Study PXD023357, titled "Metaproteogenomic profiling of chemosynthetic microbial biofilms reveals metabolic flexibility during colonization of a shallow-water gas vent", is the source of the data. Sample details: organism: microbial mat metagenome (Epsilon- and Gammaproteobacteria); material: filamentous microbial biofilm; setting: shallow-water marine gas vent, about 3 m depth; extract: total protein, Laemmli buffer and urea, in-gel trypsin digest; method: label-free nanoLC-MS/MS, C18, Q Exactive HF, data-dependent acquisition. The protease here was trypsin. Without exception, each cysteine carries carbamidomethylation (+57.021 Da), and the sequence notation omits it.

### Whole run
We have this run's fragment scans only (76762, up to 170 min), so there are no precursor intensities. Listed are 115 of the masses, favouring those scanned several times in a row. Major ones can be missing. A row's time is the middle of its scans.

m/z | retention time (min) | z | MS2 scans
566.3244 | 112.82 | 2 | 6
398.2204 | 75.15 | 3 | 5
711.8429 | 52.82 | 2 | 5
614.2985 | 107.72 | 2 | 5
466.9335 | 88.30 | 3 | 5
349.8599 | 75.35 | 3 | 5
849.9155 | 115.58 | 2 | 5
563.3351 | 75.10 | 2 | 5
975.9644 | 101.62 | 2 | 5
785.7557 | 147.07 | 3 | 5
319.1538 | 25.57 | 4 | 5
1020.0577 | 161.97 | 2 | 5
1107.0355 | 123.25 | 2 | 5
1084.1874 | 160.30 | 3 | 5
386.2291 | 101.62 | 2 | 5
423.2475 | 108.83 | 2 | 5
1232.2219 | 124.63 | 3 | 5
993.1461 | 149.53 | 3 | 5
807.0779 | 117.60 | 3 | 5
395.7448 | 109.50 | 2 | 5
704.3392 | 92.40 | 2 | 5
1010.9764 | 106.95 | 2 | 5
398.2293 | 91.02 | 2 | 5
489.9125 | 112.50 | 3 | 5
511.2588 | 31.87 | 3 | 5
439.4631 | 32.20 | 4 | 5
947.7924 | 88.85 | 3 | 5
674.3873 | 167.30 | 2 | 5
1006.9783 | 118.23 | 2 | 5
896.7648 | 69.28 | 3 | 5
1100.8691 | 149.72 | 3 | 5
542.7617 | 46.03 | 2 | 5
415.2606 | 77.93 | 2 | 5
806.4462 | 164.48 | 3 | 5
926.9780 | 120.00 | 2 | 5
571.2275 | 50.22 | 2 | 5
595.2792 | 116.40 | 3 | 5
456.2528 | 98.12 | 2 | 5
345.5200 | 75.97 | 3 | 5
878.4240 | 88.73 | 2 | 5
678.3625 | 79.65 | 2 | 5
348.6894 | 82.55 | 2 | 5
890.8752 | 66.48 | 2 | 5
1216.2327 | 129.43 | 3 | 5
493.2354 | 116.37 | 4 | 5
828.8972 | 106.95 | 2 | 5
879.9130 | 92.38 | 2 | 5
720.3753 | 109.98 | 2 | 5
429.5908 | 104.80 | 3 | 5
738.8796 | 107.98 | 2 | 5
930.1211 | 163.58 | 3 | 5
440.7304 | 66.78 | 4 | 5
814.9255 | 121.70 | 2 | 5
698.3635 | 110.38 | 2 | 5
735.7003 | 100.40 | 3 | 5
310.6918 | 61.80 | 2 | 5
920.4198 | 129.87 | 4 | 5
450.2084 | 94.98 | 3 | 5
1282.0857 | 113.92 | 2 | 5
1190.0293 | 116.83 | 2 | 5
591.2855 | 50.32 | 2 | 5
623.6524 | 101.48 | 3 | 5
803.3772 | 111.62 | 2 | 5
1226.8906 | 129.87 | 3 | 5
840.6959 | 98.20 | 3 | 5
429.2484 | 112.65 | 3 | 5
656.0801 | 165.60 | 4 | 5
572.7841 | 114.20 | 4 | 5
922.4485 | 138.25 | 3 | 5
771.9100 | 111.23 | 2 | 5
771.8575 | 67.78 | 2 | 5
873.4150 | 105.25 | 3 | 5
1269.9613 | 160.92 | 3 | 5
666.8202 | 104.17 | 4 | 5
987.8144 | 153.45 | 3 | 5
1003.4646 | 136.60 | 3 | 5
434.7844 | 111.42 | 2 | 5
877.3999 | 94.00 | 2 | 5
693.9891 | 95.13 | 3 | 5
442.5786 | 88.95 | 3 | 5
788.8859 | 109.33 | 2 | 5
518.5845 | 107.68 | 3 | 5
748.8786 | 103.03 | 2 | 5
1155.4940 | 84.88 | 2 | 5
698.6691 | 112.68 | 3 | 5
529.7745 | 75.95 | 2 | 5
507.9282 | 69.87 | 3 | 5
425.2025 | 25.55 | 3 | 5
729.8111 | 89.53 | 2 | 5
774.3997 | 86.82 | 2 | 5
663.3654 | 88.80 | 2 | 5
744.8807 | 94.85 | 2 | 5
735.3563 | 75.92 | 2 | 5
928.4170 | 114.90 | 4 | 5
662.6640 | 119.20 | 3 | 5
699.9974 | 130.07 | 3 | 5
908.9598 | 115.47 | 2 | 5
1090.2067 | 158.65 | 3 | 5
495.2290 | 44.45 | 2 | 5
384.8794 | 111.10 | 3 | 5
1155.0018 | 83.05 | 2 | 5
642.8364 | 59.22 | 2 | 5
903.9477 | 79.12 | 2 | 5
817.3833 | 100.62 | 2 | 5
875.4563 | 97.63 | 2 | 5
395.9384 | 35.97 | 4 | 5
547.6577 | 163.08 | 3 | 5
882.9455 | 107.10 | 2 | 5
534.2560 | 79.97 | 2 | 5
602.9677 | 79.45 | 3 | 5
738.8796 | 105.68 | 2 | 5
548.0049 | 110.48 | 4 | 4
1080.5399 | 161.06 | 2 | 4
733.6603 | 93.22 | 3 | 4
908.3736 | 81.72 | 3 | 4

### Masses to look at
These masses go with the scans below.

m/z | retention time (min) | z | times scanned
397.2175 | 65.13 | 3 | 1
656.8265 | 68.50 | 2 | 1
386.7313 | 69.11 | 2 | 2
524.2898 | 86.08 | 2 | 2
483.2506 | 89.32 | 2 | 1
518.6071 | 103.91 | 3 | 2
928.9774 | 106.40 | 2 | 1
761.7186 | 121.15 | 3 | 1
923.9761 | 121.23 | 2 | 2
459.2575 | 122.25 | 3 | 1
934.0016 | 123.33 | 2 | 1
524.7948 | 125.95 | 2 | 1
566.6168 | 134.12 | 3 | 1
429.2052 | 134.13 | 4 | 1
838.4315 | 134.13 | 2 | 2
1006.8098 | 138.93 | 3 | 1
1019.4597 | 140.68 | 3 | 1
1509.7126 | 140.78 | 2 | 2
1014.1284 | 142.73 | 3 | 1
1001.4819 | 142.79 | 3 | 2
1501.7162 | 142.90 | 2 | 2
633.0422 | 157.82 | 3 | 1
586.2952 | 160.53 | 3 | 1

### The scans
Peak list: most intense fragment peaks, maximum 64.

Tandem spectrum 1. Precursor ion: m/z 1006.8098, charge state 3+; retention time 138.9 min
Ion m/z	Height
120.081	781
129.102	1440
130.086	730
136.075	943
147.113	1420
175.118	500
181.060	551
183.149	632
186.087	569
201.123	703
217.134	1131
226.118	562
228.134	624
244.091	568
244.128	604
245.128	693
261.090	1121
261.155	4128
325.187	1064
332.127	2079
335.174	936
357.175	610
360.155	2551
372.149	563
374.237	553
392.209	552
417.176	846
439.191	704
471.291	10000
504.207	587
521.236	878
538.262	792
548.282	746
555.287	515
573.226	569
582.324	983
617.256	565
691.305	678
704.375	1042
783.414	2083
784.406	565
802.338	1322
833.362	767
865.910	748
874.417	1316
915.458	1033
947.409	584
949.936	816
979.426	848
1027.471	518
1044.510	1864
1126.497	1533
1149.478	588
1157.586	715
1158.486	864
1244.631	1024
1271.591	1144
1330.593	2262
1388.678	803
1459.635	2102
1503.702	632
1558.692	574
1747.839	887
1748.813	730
First choice: MEAVDAGQIEGGLPFDGSSIENW[Oxidation]QPINK
Probability: 75%
Labelled peaks: {"120.08": "imm F", "129.10": "y1-H2O", "130.09": "y1-NH3", "147.11": "y1", "186.09": "GQ internal", "201.12": "SI internal", "217.13": "PF-CO internal", "226.12": "QP internal", "228.13": "IN internal", "244.09": "EN internal", "244.13": "y2-NH3", "245.13": "PF internal", "261.09": "b2", "261.16": "y2", "325.19": "PIN internal", "332.13": "b3", "357.18": "IEN internal", "360.16": "PFD internal", "372.15": "DAGQ internal", "374.24": "y3", "417.18": "PFDG internal", "471.29": "y4", "504.21": "PFDGS internal", "582.32": "y5-NH3", "617.26": "b6", "802.34": "b8", "865.91": "y15-NH3++", "874.42": "y15++", "915.46": "y7", "1044.51": "y8", "1157.59": "y9", "1244.63": "y10", "1271.59": "b13", "1388.68": "y12", "1503.70": "y13", "1747.84": "y15"}

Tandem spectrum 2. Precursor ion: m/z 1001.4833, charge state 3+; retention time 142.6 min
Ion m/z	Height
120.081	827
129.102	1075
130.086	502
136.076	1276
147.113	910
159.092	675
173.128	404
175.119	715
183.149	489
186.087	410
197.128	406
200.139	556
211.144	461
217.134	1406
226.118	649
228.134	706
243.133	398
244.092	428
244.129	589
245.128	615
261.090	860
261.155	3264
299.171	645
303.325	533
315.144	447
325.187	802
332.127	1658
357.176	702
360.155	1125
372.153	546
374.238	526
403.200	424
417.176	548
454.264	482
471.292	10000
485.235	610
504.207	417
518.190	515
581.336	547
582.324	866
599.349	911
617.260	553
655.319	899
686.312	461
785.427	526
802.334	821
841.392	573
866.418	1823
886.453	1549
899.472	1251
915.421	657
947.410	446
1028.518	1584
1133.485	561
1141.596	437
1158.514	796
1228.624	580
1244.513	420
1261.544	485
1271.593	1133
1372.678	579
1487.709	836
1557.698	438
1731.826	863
First choice: MEAVDAGQIEGGLPFDGSSIENWQPINK
Probability: 99%
Labelled peaks: {"120.08": "imm F", "129.10": "y1-H2O", "130.09": "y1-NH3", "147.11": "y1", "159.09": "imm W", "183.15": "LP-CO internal", "186.09": "GQ internal", "200.14": "IN-CO internal", "211.14": "LP internal", "217.13": "PF-CO internal", "226.12": "QP internal", "228.13": "IN internal", "243.13": "IE internal", "244.09": "EN internal", "244.13": "y2-NH3", "245.13": "PF internal", "261.09": "b2", "261.16": "y2", "299.17": "GQI internal", "315.14": "WQ internal", "325.19": "PIN internal", "332.13": "b3", "357.18": "IEN internal", "360.16": "PFD internal", "372.15": "DAGQ internal", "374.24": "y3", "417.18": "PFDG internal", "454.26": "y4-NH3", "471.29": "y4", "504.21": "PFDGS internal", "582.32": "y5-NH3", "599.35": "y5", "617.26": "b6", "785.43": "y6", "802.33": "b8", "866.42": "y15++", "899.47": "y7", "915.42": "b9", "1028.52": "y8", "1141.60": "y9", "1158.51": "b12", "1228.62": "y10", "1271.59": "b13", "1372.68": "y12", "1487.71": "y13", "1731.83": "y15"}

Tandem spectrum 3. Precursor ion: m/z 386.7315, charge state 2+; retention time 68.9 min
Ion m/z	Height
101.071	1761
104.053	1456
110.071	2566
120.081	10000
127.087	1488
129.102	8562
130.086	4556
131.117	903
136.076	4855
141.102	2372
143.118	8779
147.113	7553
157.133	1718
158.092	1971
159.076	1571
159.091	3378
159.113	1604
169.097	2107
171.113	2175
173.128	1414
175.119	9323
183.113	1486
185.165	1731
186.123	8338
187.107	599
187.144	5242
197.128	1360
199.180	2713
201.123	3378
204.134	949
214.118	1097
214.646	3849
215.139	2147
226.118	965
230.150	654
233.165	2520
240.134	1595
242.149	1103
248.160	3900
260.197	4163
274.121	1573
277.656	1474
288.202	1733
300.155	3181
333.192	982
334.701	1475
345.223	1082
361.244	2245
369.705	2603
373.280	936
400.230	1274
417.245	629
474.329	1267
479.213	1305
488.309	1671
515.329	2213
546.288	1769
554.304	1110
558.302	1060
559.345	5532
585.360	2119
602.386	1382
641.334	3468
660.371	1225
First choice: none found

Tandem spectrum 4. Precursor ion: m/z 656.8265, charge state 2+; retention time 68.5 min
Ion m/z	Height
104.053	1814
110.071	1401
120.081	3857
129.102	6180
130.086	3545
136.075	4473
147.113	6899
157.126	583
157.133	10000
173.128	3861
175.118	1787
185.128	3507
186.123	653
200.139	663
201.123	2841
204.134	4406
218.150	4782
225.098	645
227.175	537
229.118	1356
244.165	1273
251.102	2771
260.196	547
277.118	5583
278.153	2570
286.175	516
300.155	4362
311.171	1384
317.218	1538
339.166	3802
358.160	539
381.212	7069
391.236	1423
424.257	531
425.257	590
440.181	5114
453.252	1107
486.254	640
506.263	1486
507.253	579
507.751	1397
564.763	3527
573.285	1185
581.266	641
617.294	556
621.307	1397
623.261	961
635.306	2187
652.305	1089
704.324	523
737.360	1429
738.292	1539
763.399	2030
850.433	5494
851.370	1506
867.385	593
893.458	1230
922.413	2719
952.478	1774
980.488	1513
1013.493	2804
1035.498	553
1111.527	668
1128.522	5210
First choice: ALDYSKEDIMK
Probability: 99%
Labelled peaks: {"104.05": "imm M", "129.10": "y1-H2O", "130.09": "y1-NH3", "136.08": "imm Y", "147.11": "y1", "157.13": "a2", "185.13": "b2", "201.12": "LD-CO internal", "229.12": "LD internal", "251.10": "YS internal", "278.15": "y2", "300.16": "b3", "358.16": "EDI internal", "391.24": "y3", "486.25": "KEDI internal", "506.26": "y4", "507.25": "y8++", "564.76": "y9++", "617.29": "y5-H2O", "621.31": "y10++", "635.31": "y5", "763.40": "y6", "850.43": "y7", "922.41": "b8", "1013.49": "y8", "1035.50": "b9", "1128.52": "y9"}

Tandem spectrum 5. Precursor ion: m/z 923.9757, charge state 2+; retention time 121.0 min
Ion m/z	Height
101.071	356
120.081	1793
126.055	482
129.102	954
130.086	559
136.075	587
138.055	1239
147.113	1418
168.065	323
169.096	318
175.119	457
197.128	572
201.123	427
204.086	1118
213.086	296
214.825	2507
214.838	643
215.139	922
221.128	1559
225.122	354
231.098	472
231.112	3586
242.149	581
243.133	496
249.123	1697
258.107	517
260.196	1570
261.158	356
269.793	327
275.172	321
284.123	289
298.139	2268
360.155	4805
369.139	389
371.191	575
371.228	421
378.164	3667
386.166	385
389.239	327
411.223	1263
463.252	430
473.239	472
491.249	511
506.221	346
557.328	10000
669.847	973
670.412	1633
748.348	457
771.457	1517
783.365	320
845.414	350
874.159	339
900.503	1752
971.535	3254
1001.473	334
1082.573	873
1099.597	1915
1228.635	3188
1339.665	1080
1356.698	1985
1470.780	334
First choice: FTEIQEQAE[Methyl]SLPAEIK
Probability: 35%
Labelled peaks: {"101.07": "imm Q", "120.08": "imm F", "129.10": "y1-H2O", "130.09": "y1-NH3", "147.11": "y1", "169.10": "PA internal", "201.12": "SL internal", "213.09": "TE-H2O internal", "215.14": "EI-CO internal", "221.13": "a2", "225.12": "EI-H2O internal", "231.10": "TE internal", "231.11": "b2-H2O", "242.15": "IQ internal", "243.13": "EI internal", "249.12": "b2", "258.11": "QE internal", "260.20": "y2", "298.14": "PAE internal", "360.16": "b3-H2O", "371.19": "EIQ internal", "371.23": "y3-H2O", "378.16": "b3", "386.17": "QEQ internal", "389.24": "y3", "411.22": "LPAE internal", "463.25": "a4", "473.24": "b4-H2O", "491.25": "b4", "557.33": "y5", "669.85": "y12-H2O++", "670.41": "y6", "748.35": "b6", "900.50": "y8", "971.54": "y9", "1082.57": "y10-NH3", "1099.60": "y10", "1228.64": "y11", "1339.67": "y12-NH3", "1356.70": "y12"}

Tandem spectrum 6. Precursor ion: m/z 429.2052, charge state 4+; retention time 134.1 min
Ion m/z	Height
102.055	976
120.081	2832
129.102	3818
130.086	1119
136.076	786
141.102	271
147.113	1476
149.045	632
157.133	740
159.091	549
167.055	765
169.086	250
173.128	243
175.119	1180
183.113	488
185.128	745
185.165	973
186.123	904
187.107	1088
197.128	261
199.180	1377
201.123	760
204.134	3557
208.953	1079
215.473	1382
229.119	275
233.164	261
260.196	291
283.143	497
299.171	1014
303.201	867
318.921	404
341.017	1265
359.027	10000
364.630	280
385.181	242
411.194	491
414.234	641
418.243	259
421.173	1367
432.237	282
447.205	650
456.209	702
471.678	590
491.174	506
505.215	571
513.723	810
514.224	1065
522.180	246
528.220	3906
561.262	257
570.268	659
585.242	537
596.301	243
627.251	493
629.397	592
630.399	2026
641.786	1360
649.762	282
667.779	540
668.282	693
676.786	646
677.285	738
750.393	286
First choice: IANFEIDVDINEVGK and a calcium ion in place of two protons (+37.947 Da), position not fixed by the fragments
Probability: 90%
Labelled peaks: {"102.06": "imm E", "120.08": "imm F", "129.10": "y1-H2O", "130.09": "y1-NH3", "147.11": "y1", "157.13": "a2", "185.13": "b2", "186.12": "y2-H2O", "187.11": "y2-NH3", "204.13": "y2", "299.17": "b3", "303.20": "y3", "414.23": "y4-H2O", "447.21": "y8-H2O++", "456.21": "y8++", "505.22": "y9-NH3++", "513.72": "y9++", "561.26": "y10-H2O++", "570.27": "y10++"}

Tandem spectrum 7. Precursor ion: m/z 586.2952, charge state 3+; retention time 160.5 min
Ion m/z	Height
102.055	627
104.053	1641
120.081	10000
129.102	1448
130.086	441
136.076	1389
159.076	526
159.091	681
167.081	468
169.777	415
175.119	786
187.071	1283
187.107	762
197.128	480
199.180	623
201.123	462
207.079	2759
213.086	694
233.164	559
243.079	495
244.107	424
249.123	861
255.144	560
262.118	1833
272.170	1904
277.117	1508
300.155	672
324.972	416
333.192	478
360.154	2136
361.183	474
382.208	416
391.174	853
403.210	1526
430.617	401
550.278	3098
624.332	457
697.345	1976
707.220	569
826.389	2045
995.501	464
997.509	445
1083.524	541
First choice: GGFVVDVSGLEFFMPR
Probability: 99%
Labelled peaks: {"102.06": "imm E", "104.05": "imm M", "120.08": "imm F", "175.12": "y1", "187.11": "VS internal", "244.11": "b3-H2O", "249.12": "EF-CO internal", "255.14": "y2-NH3", "262.12": "b3", "272.17": "y2", "277.12": "EF internal", "300.16": "GLE internal", "333.19": "a4", "361.18": "b4", "403.21": "y3", "550.28": "y4", "697.35": "y5", "826.39": "y6", "1083.52": "y9"}

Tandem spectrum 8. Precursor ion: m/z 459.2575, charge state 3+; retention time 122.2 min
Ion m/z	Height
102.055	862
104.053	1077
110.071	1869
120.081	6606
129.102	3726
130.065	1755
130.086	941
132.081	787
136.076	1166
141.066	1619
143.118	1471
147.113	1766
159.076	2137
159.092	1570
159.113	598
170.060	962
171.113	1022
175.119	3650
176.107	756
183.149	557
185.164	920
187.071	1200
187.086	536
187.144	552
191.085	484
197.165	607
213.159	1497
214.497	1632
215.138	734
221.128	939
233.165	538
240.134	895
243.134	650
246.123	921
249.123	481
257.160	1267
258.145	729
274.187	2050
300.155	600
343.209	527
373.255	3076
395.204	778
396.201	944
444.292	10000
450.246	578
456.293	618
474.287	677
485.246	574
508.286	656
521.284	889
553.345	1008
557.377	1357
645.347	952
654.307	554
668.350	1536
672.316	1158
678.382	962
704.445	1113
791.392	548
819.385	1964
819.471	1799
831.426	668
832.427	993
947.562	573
First choice: GELEKDFIAVVR
Probability: 99%
Labelled peaks: {"102.06": "imm E", "120.08": "imm F", "143.12": "AV-CO internal", "159.08": "a2", "171.11": "AV internal", "175.12": "y1", "187.07": "b2", "215.14": "EL-CO internal", "240.13": "EK-H2O internal", "243.13": "EL internal", "257.16": "y2-NH3", "258.15": "EK internal", "274.19": "y2", "300.16": "b3", "373.26": "y3", "444.29": "y4", "474.29": "y8++", "557.38": "y5", "654.31": "b6-H2O", "672.32": "b6", "704.45": "y6", "791.39": "a7", "819.39": "b7", "819.47": "y7", "947.56": "y8"}

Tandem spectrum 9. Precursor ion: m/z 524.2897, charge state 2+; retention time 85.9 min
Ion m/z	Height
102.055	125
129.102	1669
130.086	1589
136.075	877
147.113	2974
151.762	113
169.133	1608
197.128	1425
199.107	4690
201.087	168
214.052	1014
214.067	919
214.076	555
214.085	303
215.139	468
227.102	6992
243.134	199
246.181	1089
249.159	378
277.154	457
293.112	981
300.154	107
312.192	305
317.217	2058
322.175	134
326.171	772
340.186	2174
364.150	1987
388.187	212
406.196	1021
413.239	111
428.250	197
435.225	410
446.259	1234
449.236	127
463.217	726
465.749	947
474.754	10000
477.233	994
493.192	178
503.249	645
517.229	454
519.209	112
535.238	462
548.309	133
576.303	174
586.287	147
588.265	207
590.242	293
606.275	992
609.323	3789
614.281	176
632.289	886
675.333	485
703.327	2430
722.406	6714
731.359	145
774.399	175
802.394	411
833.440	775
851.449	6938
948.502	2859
First choice: VPEIYEAVK
Probability: 99%
Labelled peaks: {"102.06": "imm E", "129.10": "y1-H2O", "130.09": "y1-NH3", "136.08": "imm Y", "147.11": "y1", "169.13": "a2", "197.13": "b2", "199.11": "PE-CO internal", "201.09": "EA internal", "215.14": "EI-CO internal", "227.10": "PE internal", "243.13": "EI internal", "246.18": "y2", "249.16": "IY-CO internal", "277.15": "IY internal", "293.11": "YE internal", "300.15": "EAV internal", "317.22": "y3", "322.18": "PEI-H2O internal", "326.17": "b3", "340.19": "PEI internal", "364.15": "YEA internal", "388.19": "EIY-H2O internal", "406.20": "EIY internal", "428.25": "y4-H2O", "446.26": "y4", "463.22": "YEAV internal", "465.75": "y8-H2O++", "474.75": "y8++", "477.23": "IYEA internal", "503.25": "PEIY internal", "535.24": "EIYE internal", "609.32": "y5", "632.29": "PEIYE internal", "703.33": "PEIYEA internal", "722.41": "y6", "731.36": "b6", "774.40": "a7", "802.39": "b7", "833.44": "y7-H2O", "851.45": "y7", "948.50": "y8"}

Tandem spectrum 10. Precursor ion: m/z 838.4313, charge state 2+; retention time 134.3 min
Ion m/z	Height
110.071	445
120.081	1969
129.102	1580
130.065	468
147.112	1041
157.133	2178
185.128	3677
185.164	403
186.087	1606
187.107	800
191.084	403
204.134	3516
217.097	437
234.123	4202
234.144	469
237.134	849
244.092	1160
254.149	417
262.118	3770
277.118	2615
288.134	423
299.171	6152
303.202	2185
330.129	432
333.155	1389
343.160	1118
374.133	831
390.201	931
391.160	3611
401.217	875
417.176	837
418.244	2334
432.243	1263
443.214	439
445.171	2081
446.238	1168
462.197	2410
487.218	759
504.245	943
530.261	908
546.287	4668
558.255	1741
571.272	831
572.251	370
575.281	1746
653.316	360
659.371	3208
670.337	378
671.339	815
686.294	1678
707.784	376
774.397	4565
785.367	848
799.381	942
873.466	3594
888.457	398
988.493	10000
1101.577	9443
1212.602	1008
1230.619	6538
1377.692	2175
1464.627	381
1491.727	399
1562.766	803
Compared with scan 6, the neutral mass is about 37.94 Da lighter. The peaks in common include that scan's b2, b3, y1, y2 and y3.
First choice: IANFEIDVDINEVGK
Probability: 99%
Labelled peaks: {"120.08": "imm F", "129.10": "y1-H2O", "147.11": "y1", "157.13": "a2", "185.13": "b2", "186.09": "AN internal", "187.11": "y2-NH3", "204.13": "y2", "234.12": "NF-CO internal", "244.09": "NE internal", "262.12": "NF internal", "277.12": "FE internal", "299.17": "b3", "303.20": "y3", "330.13": "DVD internal", "333.16": "ANF internal", "343.16": "DIN internal", "390.20": "FEI internal", "391.16": "NFE internal", "418.24": "a4", "432.24": "y4", "443.21": "IDVD internal", "446.24": "b4", "462.20": "ANFE internal", "504.25": "NFEI internal", "546.29": "y5", "558.26": "b5-NH3", "575.28": "b5", "659.37": "y6", "671.34": "b6-NH3", "774.40": "y7", "873.47": "y8", "988.49": "y9", "1101.58": "y10", "1212.60": "y11-H2O", "1230.62": "y11", "1377.69": "y12", "1491.73": "y13", "1562.77": "y14"}

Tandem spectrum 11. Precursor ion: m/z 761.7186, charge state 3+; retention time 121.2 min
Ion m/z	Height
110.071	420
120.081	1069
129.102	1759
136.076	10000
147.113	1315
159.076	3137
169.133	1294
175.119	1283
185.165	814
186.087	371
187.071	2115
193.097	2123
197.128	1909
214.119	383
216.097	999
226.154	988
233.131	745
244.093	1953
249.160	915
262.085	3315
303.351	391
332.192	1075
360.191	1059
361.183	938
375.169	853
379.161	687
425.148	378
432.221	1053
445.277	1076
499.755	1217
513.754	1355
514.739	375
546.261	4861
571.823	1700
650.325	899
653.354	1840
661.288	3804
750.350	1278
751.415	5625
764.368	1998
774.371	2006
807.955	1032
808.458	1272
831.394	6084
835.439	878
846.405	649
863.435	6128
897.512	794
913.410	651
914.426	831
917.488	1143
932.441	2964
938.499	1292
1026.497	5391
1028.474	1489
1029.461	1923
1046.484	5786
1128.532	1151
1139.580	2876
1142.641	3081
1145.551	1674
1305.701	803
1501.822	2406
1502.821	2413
First choice: DAGYNM[Oxidation]IPIYPKEDTILGQK at M+1
Probability: 90%
Labelled peaks: {"129.10": "y1-H2O", "136.08": "imm Y", "147.11": "y1", "159.08": "a2", "187.07": "b2", "216.10": "a3", "244.09": "b3", "332.19": "y3", "375.17": "NM[Oxidation]I internal", "425.15": "YNM[Oxidation] internal", "445.28": "y4", "751.42": "y13++", "807.96": "y14++", "808.46": "y14++ 13C", "938.50": "y16++", "1501.82": "y13", "1502.82": "y13 13C"}

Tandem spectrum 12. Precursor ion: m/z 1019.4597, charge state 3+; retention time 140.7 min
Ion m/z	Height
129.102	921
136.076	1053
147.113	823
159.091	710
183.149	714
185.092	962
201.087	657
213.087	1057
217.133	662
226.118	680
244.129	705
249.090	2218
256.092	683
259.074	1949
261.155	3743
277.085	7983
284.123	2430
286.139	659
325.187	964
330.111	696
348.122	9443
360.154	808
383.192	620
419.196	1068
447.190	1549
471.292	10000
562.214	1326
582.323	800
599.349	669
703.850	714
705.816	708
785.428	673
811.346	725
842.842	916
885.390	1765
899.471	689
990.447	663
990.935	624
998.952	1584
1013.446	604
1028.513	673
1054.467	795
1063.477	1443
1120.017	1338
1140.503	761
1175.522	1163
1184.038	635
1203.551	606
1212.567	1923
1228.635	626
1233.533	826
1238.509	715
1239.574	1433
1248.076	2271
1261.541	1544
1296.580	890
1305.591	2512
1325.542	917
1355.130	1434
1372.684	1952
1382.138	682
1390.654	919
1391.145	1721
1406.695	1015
Compared with scan 2, the neutral mass is about 53.93 Da heavier. Recurring here: that scan's y2, y4, y5, y6, y7, y8, y10 and y12. Moved by the same mass: that scan's b13 to 1325.54.
First choice: M[Oxidation]EAVDAGQIEGGLPFDGSSIENWQPINK + a calcium ion in place of two protons (+37.947 Da) (site open)
Probability: 90%
Labelled peaks: {"129.10": "y1-H2O", "147.11": "y1", "159.09": "imm W", "201.09": "EA internal", "213.09": "b2-CH4SO", "226.12": "QP internal", "244.13": "y2-NH3", "249.09": "a2", "259.07": "b2-H2O", "261.16": "y2", "277.09": "b2", "284.12": "b3-CH4SO", "286.14": "AVD internal", "325.19": "PIN internal", "330.11": "b3-H2O", "348.12": "b3", "360.15": "PFD internal", "383.19": "b4-CH4SO", "419.20": "a4", "447.19": "b4", "471.29": "y4", "562.21": "b5", "582.32": "y5-NH3", "599.35": "y5", "785.43": "y6", "899.47": "y7", "1013.45": "p-H2O+++", "1028.51": "y8", "1054.47": "y19-H2O++", "1063.48": "y19++", "1120.02": "y20++", "1184.04": "y21++", "1203.55": "y22-H2O++", "1212.57": "y22++", "1228.64": "y10", "1239.57": "y23-NH3++", "1248.08": "y23++", "1261.54": "b13-CH4SO", "1296.58": "y24-H2O++", "1305.59": "y24++", "1325.54": "b13", "1355.13": "y25++", "1372.68": "y12", "1382.14": "y26-NH3++", "1390.65": "y26++", "1391.15": "y26++ 13C"}

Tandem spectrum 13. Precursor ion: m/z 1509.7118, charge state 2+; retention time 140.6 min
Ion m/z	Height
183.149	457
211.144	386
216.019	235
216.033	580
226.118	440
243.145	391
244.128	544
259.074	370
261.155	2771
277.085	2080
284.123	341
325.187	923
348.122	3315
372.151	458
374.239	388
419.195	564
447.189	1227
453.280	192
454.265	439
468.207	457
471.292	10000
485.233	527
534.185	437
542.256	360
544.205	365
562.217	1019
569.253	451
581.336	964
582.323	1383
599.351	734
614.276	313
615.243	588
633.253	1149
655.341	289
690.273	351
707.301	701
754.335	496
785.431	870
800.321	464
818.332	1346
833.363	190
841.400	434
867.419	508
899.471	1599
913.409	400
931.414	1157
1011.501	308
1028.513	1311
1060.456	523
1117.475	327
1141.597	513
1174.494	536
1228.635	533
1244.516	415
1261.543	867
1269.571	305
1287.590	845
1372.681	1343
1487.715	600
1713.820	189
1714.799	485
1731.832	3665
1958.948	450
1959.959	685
Relative to scan 2, the neutral mass is about 15.98 Da heavier. Shared peaks include that scan's y6, y7, y8, y9, y10, y12, y13 and y15. Moved by the same mass: that scan's b6 to 633.25, b8 to 818.33, b9 to 931.41, b12 to 1174.49, b13 to 1287.59.
First choice: M[Oxidation]EAVDAGQIEGGLPFDGSSIENWQPINK
Probability: 99%
Labelled peaks: {"183.15": "LP-CO internal", "211.14": "LP internal", "226.12": "QP internal", "243.15": "y2-H2O", "244.13": "y2-NH3", "259.07": "b2-H2O", "261.16": "y2", "277.09": "b2", "284.12": "b3-CH4SO", "325.19": "PIN internal", "348.12": "b3", "372.15": "DAGQ internal", "374.24": "y3", "419.20": "a4", "447.19": "b4", "453.28": "y4-H2O", "454.27": "y4-NH3", "471.29": "y4", "544.21": "b5-H2O", "562.22": "b5", "569.25": "b6-CH4SO", "582.32": "y5-NH3", "599.35": "y5", "615.24": "b6-H2O", "633.25": "b6", "690.27": "b7", "754.34": "b8-CH4SO", "785.43": "y6", "800.32": "b8-H2O", "818.33": "b8", "867.42": "b9-CH4SO", "899.47": "y7", "913.41": "b9-H2O", "931.41": "b9", "1028.51": "y8", "1060.46": "b10", "1117.48": "b11", "1141.60": "y9", "1174.49": "b12", "1228.64": "y10", "1269.57": "b13-H2O", "1287.59": "b13", "1372.68": "y12", "1487.72": "y13", "1713.82": "y15-H2O", "1714.80": "y15-NH3", "1731.83": "y15", "1958.95": "y18", "1959.96": "y18 13C"}

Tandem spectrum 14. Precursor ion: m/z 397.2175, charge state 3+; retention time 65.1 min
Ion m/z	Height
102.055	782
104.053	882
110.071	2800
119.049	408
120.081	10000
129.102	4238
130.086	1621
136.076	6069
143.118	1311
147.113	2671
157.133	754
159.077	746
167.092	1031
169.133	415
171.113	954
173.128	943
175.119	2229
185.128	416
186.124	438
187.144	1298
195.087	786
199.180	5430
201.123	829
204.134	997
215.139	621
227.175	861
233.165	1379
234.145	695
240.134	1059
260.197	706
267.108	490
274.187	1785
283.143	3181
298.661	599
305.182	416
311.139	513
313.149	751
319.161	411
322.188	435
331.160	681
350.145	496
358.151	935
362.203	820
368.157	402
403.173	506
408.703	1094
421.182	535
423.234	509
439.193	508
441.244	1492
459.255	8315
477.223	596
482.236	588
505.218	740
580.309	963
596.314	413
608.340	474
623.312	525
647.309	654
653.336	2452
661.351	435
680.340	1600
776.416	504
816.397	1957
First choice: IIFYGHPGTGK
Probability: 99%
Labelled peaks: {"110.07": "imm H", "120.08": "imm F", "129.10": "y1-H2O", "130.09": "y1-NH3", "136.08": "imm Y", "147.11": "y1", "159.08": "GT internal", "167.09": "GH-CO internal", "186.12": "y2-H2O", "195.09": "GH internal", "199.18": "a2", "204.13": "y2", "227.18": "b2", "283.14": "FY-CO internal", "298.66": "y6++", "305.18": "y3", "311.14": "FY internal", "313.15": "PGTG internal", "358.15": "YGH internal", "362.20": "y4", "368.16": "FYG internal", "408.70": "y8++", "441.24": "y5-H2O", "459.26": "y5", "482.24": "y9++", "505.22": "FYGH internal", "596.31": "y6", "653.34": "y7", "816.40": "y8"}

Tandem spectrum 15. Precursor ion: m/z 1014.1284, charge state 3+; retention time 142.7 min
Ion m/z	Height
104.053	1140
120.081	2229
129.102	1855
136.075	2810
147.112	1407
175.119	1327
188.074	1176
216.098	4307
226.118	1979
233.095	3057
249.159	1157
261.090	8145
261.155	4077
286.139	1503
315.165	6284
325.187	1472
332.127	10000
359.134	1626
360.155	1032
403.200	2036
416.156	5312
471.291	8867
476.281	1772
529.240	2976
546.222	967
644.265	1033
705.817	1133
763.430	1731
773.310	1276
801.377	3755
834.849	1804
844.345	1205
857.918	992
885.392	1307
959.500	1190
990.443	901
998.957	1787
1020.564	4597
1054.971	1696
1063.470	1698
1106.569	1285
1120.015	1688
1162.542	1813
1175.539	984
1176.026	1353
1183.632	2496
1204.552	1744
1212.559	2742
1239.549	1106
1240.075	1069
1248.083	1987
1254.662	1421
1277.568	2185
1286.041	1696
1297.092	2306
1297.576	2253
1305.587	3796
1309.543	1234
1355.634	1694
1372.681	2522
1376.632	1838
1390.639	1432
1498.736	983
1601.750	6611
First choice: MEAVDAGQIEGGLPFDGSSIENWQPINK + a calcium ion in place of two protons (+37.947 Da) (site open)
Probability: 40%
Labelled peaks: {"104.05": "imm M", "120.08": "imm F", "129.10": "y1-H2O", "147.11": "y1", "226.12": "QP internal", "233.10": "a2", "261.09": "b2", "261.16": "y2", "286.14": "AVD internal", "325.19": "PIN internal", "332.13": "b3", "360.16": "PFD internal", "471.29": "y4", "546.22": "b5", "1054.97": "y19-NH3++", "1063.47": "y19++", "1120.02": "y20++", "1175.54": "y21-NH3++", "1212.56": "y22++", "1248.08": "y23++", "1305.59": "y24++", "1309.54": "b13", "1372.68": "y12", "1390.64": "y26++"}

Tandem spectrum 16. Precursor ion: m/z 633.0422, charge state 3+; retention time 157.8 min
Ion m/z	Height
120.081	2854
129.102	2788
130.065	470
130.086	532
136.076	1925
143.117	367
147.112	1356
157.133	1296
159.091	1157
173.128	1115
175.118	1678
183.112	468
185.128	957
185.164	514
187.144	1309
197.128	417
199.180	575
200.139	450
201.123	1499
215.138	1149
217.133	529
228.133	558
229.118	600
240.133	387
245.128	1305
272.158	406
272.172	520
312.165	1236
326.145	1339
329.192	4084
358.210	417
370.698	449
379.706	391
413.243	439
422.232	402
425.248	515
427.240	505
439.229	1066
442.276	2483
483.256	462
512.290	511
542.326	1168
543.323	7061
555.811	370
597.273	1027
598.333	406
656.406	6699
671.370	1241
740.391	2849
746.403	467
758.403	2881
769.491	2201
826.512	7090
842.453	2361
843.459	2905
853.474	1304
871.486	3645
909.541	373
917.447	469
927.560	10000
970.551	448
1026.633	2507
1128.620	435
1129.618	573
First choice: AGKDVISSLISGLLTIGPR
Probability: 99%
Labelled peaks: {"120.08": "b3-H2O++", "173.13": "IS-CO internal", "175.12": "y1", "183.11": "IS-H2O internal", "187.14": "LT-CO internal", "197.13": "LT-H2O internal", "201.12": "IS internal", "215.14": "LT internal", "240.13": "b3-NH3", "272.16": "TIG internal", "272.17": "y2", "312.17": "y3-NH3", "329.19": "y3", "370.70": "b8-H2O++", "379.71": "b8++", "425.25": "y4-NH3", "427.24": "b9-H2O++", "442.28": "y4", "543.32": "y5", "555.81": "b12-H2O++", "656.41": "y6", "671.37": "b7", "740.39": "b8-H2O", "758.40": "b8", "769.49": "y7", "826.51": "y8", "853.47": "b9-H2O", "871.49": "b9", "1026.63": "y10", "1128.62": "b12", "1129.62": "b12 13C"}

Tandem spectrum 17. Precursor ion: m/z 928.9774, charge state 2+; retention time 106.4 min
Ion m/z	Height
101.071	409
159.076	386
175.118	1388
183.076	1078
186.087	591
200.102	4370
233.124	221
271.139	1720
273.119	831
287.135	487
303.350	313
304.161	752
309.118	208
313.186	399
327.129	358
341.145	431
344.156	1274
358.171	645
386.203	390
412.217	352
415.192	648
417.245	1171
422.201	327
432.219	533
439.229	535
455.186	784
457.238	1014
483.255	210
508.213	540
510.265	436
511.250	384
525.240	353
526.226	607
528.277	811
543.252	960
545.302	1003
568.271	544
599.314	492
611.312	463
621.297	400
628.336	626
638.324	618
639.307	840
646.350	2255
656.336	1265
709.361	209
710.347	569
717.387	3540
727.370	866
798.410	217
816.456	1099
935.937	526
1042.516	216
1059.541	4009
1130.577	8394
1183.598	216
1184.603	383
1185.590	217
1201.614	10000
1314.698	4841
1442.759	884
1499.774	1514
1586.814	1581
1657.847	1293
First choice: AQASGQLAAENVATQLER
Probability: 99%
Labelled peaks: {"101.07": "imm Q", "159.08": "AS internal", "175.12": "y1", "183.08": "b2-NH3", "186.09": "GQ internal", "200.10": "b2", "271.14": "b3", "273.12": "SGQ internal", "287.14": "y2-NH3", "304.16": "y2", "313.19": "QLA internal", "341.15": "b4-NH3", "344.16": "QASG internal", "358.17": "b4", "386.20": "SGQL internal", "415.19": "b5", "417.25": "y3", "525.24": "b6-H2O", "526.23": "b6-NH3", "528.28": "y4-NH3", "543.25": "b6", "545.30": "y4", "628.34": "y5-H2O", "638.32": "b7-H2O", "639.31": "b7-NH3", "646.35": "y5", "656.34": "b7", "709.36": "b8-H2O", "710.35": "b8-NH3", "717.39": "y6", "727.37": "b8", "798.41": "b9", "816.46": "y7", "1042.52": "y9-NH3", "1059.54": "y9", "1130.58": "y10", "1183.60": "y11-H2O", "1201.61": "y11", "1314.70": "y12", "1442.76": "y13", "1499.77": "y14", "1586.81": "y15", "1657.85": "y16"}

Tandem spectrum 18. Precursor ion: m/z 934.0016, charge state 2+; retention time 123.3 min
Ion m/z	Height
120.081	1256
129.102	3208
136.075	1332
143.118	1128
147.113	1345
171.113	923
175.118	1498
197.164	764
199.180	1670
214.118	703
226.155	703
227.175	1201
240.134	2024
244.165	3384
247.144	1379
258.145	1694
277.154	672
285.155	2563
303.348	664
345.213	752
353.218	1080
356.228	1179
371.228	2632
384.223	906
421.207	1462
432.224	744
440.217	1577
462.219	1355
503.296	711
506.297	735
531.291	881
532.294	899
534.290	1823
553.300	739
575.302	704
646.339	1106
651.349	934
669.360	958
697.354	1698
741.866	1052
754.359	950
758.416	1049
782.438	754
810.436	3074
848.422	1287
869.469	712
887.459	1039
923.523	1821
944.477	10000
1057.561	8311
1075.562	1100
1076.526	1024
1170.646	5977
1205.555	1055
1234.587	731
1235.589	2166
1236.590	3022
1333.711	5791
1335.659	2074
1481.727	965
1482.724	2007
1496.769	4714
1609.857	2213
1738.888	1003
First choice: no reliable match

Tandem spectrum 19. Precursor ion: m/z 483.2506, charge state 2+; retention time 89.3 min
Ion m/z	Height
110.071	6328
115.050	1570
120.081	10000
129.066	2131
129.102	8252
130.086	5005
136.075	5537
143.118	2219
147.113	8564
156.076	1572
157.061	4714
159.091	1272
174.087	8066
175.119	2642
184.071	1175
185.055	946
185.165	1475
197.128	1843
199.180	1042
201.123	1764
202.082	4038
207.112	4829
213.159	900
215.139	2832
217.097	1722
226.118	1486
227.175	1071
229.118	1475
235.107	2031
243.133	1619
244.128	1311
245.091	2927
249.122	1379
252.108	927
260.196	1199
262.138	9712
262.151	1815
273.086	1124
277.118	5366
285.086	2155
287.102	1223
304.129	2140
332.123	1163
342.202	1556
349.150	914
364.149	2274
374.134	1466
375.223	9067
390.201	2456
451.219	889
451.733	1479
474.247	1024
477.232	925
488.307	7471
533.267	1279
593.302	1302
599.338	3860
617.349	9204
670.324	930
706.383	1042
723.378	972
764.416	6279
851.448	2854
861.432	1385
First choice: NSFEIIN[Deamidated]K
Probability: 80%
Alternative assignments: NSFEILDK 20%
Labelled peaks (top candidate): {"120.08": "imm F", "129.10": "y1-H2O", "130.09": "y1-NH3", "147.11": "y1", "174.09": "a2", "184.07": "b2-H2O", "185.06": "b2-NH3", "199.18": "II-CO internal", "201.12": "IN[Deamidated]-CO internal", "202.08": "b2", "207.11": "SF-CO internal", "215.14": "EI-CO internal", "217.10": "SF-H2O internal", "227.18": "II internal", "229.12": "IN[Deamidated] internal", "235.11": "SF internal", "243.13": "EI internal", "244.13": "y2-H2O", "249.12": "FE-CO internal", "262.14": "y2", "277.12": "FE internal", "332.12": "b3-NH3", "342.20": "IIN[Deamidated] internal", "349.15": "b3", "364.15": "SFE internal", "375.22": "y3", "390.20": "FEI internal", "474.25": "p-H2O++", "477.23": "SFEI internal", "488.31": "y4", "599.34": "y5-H2O", "617.35": "y5", "764.42": "y6", "851.45": "y7"}

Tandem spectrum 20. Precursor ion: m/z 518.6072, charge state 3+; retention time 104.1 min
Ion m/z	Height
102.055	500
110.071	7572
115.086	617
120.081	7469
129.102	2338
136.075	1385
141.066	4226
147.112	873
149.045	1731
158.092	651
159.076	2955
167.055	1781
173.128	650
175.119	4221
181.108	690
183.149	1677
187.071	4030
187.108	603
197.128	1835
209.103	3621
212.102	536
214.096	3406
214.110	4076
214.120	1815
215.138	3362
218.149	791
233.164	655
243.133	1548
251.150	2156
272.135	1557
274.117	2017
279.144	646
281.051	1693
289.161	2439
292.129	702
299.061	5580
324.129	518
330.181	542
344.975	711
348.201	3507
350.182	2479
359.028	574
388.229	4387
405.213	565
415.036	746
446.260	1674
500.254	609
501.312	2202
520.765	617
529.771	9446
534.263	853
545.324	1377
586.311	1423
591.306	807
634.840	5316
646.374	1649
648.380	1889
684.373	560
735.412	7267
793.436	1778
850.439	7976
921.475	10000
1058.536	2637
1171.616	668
First choice: ADVPLHAN[Deamidated]SFLVNR
Probability: 99%
Labelled peaks: {"110.07": "imm H", "120.08": "imm F", "158.09": "y1-NH3", "159.08": "a2", "175.12": "y1", "181.11": "HA-CO internal", "187.07": "b2", "197.13": "VP internal", "209.10": "HA internal", "214.12": "VN internal", "251.15": "LH internal", "272.14": "y2-NH3", "289.16": "y2", "324.13": "HAN[Deamidated] internal", "348.20": "PLH internal", "388.23": "y3", "501.31": "y4", "520.77": "y9-H2O++", "529.77": "y9++", "534.26": "PLHAN[Deamidated] internal", "586.31": "y10++", "634.84": "y11++", "648.38": "y5", "684.37": "y12++", "735.41": "y6", "850.44": "y7", "921.48": "y8", "1058.54": "y9", "1171.62": "y10"}

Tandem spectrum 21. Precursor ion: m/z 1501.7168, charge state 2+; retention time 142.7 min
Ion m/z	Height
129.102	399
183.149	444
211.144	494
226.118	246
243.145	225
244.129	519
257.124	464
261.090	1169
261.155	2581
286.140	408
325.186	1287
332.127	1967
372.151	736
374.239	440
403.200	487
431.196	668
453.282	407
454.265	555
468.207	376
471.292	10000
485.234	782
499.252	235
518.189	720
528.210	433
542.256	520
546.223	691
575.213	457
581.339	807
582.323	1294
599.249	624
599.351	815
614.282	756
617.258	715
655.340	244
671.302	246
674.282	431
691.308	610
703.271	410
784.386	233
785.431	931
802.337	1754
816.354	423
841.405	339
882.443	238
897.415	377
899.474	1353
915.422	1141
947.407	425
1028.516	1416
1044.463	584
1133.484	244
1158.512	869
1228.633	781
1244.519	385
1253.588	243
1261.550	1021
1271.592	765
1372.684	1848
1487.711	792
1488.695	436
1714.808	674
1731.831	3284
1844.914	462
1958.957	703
Same neutral mass as scan 2, in a different charge state and at about the same time. Recurring here: scan 2's y5, y6, y7, y8, y10, y12, y13 and y15.
First choice: MEAVDAGQIEGGLPFDGSSIENWQPINK
Probability: 99%
Labelled peaks: {"129.10": "y1-H2O", "183.15": "LP-CO internal", "211.14": "LP internal", "226.12": "QP internal", "243.15": "y2-H2O", "244.13": "y2-NH3", "257.12": "AGQ internal", "261.09": "b2", "261.16": "y2", "286.14": "AVD internal", "325.19": "PIN internal", "332.13": "b3", "372.15": "DAGQ internal", "374.24": "y3", "403.20": "a4", "431.20": "b4", "453.28": "y4-H2O", "454.27": "y4-NH3", "471.29": "y4", "528.21": "b5-H2O", "546.22": "b5", "582.32": "y5-NH3", "599.25": "b6-H2O", "599.35": "y5", "617.26": "b6", "674.28": "b7", "785.43": "y6", "802.34": "b8", "882.44": "y7-NH3", "897.42": "b9-H2O", "899.47": "y7", "915.42": "b9", "1028.52": "y8", "1044.46": "b10", "1158.51": "b12", "1228.63": "y10", "1253.59": "b13-H2O", "1271.59": "b13", "1372.68": "y12", "1487.71": "y13", "1714.81": "y15-NH3", "1731.83": "y15", "1844.91": "y16", "1958.96": "y18"}

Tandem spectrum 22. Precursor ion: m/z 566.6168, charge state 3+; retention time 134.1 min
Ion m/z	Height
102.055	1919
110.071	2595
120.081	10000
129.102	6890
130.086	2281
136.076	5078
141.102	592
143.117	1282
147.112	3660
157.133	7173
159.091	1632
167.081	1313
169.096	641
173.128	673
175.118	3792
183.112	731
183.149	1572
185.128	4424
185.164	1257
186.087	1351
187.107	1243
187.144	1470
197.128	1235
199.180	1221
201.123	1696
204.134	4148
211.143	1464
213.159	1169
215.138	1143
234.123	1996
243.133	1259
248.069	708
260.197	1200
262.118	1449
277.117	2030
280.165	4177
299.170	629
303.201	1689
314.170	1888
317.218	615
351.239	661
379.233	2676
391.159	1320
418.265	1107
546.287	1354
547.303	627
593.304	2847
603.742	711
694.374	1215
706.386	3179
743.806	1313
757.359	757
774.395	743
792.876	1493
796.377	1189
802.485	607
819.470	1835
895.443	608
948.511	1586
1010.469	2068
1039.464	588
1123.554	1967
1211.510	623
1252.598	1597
Relative to scan 10, this peptide measures about 21.98 Da heavier. Shared peaks include scan 10's b2, b3, y1, y2, y3 and y5. Shifted by that mass: scan 10's y7 to 796.38, y8 to 895.44, y9 to 1010.47, y10 to 1123.55, y11 to 1252.60.
First choice: IANFEIDVDINEVGK with a sodium ion in place of a proton (+21.982 Da); the site is not settled
Probability: 90%
Labelled peaks: {"102.06": "imm E", "120.08": "imm F", "129.10": "y1-H2O", "130.09": "y1-NH3", "147.11": "y1", "157.13": "a2", "185.13": "b2", "187.11": "y2-NH3", "204.13": "y2", "299.17": "b3", "303.20": "y3", "391.16": "NFE internal", "546.29": "y5", "757.36": "y13++", "792.88": "y14++", "796.38": "y7", "895.44": "y8", "1010.47": "y9", "1039.46": "b9", "1123.55": "y10", "1252.60": "y11"}

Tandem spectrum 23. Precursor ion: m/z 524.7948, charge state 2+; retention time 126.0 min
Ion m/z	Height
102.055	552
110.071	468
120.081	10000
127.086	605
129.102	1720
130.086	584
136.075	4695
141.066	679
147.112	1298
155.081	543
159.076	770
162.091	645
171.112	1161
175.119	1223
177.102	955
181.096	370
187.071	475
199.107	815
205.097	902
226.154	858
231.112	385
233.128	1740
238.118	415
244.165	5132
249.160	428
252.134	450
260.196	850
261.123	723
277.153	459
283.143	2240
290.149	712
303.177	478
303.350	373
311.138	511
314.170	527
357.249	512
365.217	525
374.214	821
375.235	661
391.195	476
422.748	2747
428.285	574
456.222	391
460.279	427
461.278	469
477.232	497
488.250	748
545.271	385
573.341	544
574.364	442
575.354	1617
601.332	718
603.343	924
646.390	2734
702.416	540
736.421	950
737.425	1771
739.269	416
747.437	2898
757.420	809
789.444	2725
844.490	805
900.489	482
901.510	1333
First choice: FGPTAFALPK
Probability: 99%
Labelled peaks: {"120.08": "imm F", "127.09": "GP-CO internal", "129.10": "y1-H2O", "130.09": "y1-NH3", "147.11": "y1", "155.08": "GP internal", "171.11": "PT-CO internal", "177.10": "a2", "181.10": "PT-H2O internal", "199.11": "PT internal", "205.10": "b2", "226.15": "y2-H2O", "244.17": "y2", "290.15": "AFA internal", "357.25": "y3", "365.22": "y7-H2O++", "391.20": "TAFA internal", "422.75": "y8++", "428.29": "y4", "456.22": "b5-H2O", "488.25": "PTAFA internal", "575.35": "y5", "601.33": "PTAFAL internal", "646.39": "y6", "747.44": "y7", "844.49": "y8", "901.51": "y9"}

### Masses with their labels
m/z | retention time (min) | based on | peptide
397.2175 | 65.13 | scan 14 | IIFYGHPGTGK
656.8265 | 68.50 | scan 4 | ALDYSKEDIMK
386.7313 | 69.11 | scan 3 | unlabelled
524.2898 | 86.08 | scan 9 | VPEIYEAVK
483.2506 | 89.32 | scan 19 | NSFEIIN[Deamidated]K (uncertain)
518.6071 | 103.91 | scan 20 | ADVPLHAN[Deamidated]SFLVNR
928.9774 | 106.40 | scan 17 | AQASGQLAAENVATQLER
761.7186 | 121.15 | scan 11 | DAGYNM[Oxidation]IPIYPKEDTILGQK at M+1
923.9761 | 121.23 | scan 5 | FTEIQEQAE[Methyl]SLPAEIK (only a guess)
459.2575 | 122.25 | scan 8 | GELEKDFIAVVR
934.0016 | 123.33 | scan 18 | unlabelled
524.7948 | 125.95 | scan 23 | FGPTAFALPK
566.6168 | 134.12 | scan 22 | IANFEIDVDINEVGK + a sodium ion in place of a proton (+21.982 Da) (site open)
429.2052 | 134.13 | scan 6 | IANFEIDVDINEVGK and a calcium ion in place of two protons (+37.947 Da), position not fixed by the fragments
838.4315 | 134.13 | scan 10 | IANFEIDVDINEVGK
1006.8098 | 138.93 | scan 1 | MEAVDAGQIEGGLPFDGSSIENW[Oxidation]QPINK (uncertain)
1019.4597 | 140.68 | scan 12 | M[Oxidation]EAVDAGQIEGGLPFDGSSIENWQPINK and a calcium ion in place of two protons (+37.947 Da), position not fixed by the fragments
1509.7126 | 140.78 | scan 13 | M[Oxidation]EAVDAGQIEGGLPFDGSSIENWQPINK
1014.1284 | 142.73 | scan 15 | MEAVDAGQIEGGLPFDGSSIENWQPINK plus a calcium ion in place of two protons (+37.947 Da), site not determined (only a guess)
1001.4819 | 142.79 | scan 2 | MEAVDAGQIEGGLPFDGSSIENWQPINK
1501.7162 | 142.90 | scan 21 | MEAVDAGQIEGGLPFDGSSIENWQPINK
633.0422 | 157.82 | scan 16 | AGKDVISSLISGLLTIGPR
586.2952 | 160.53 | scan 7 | GGFVVDVSGLEFFMPR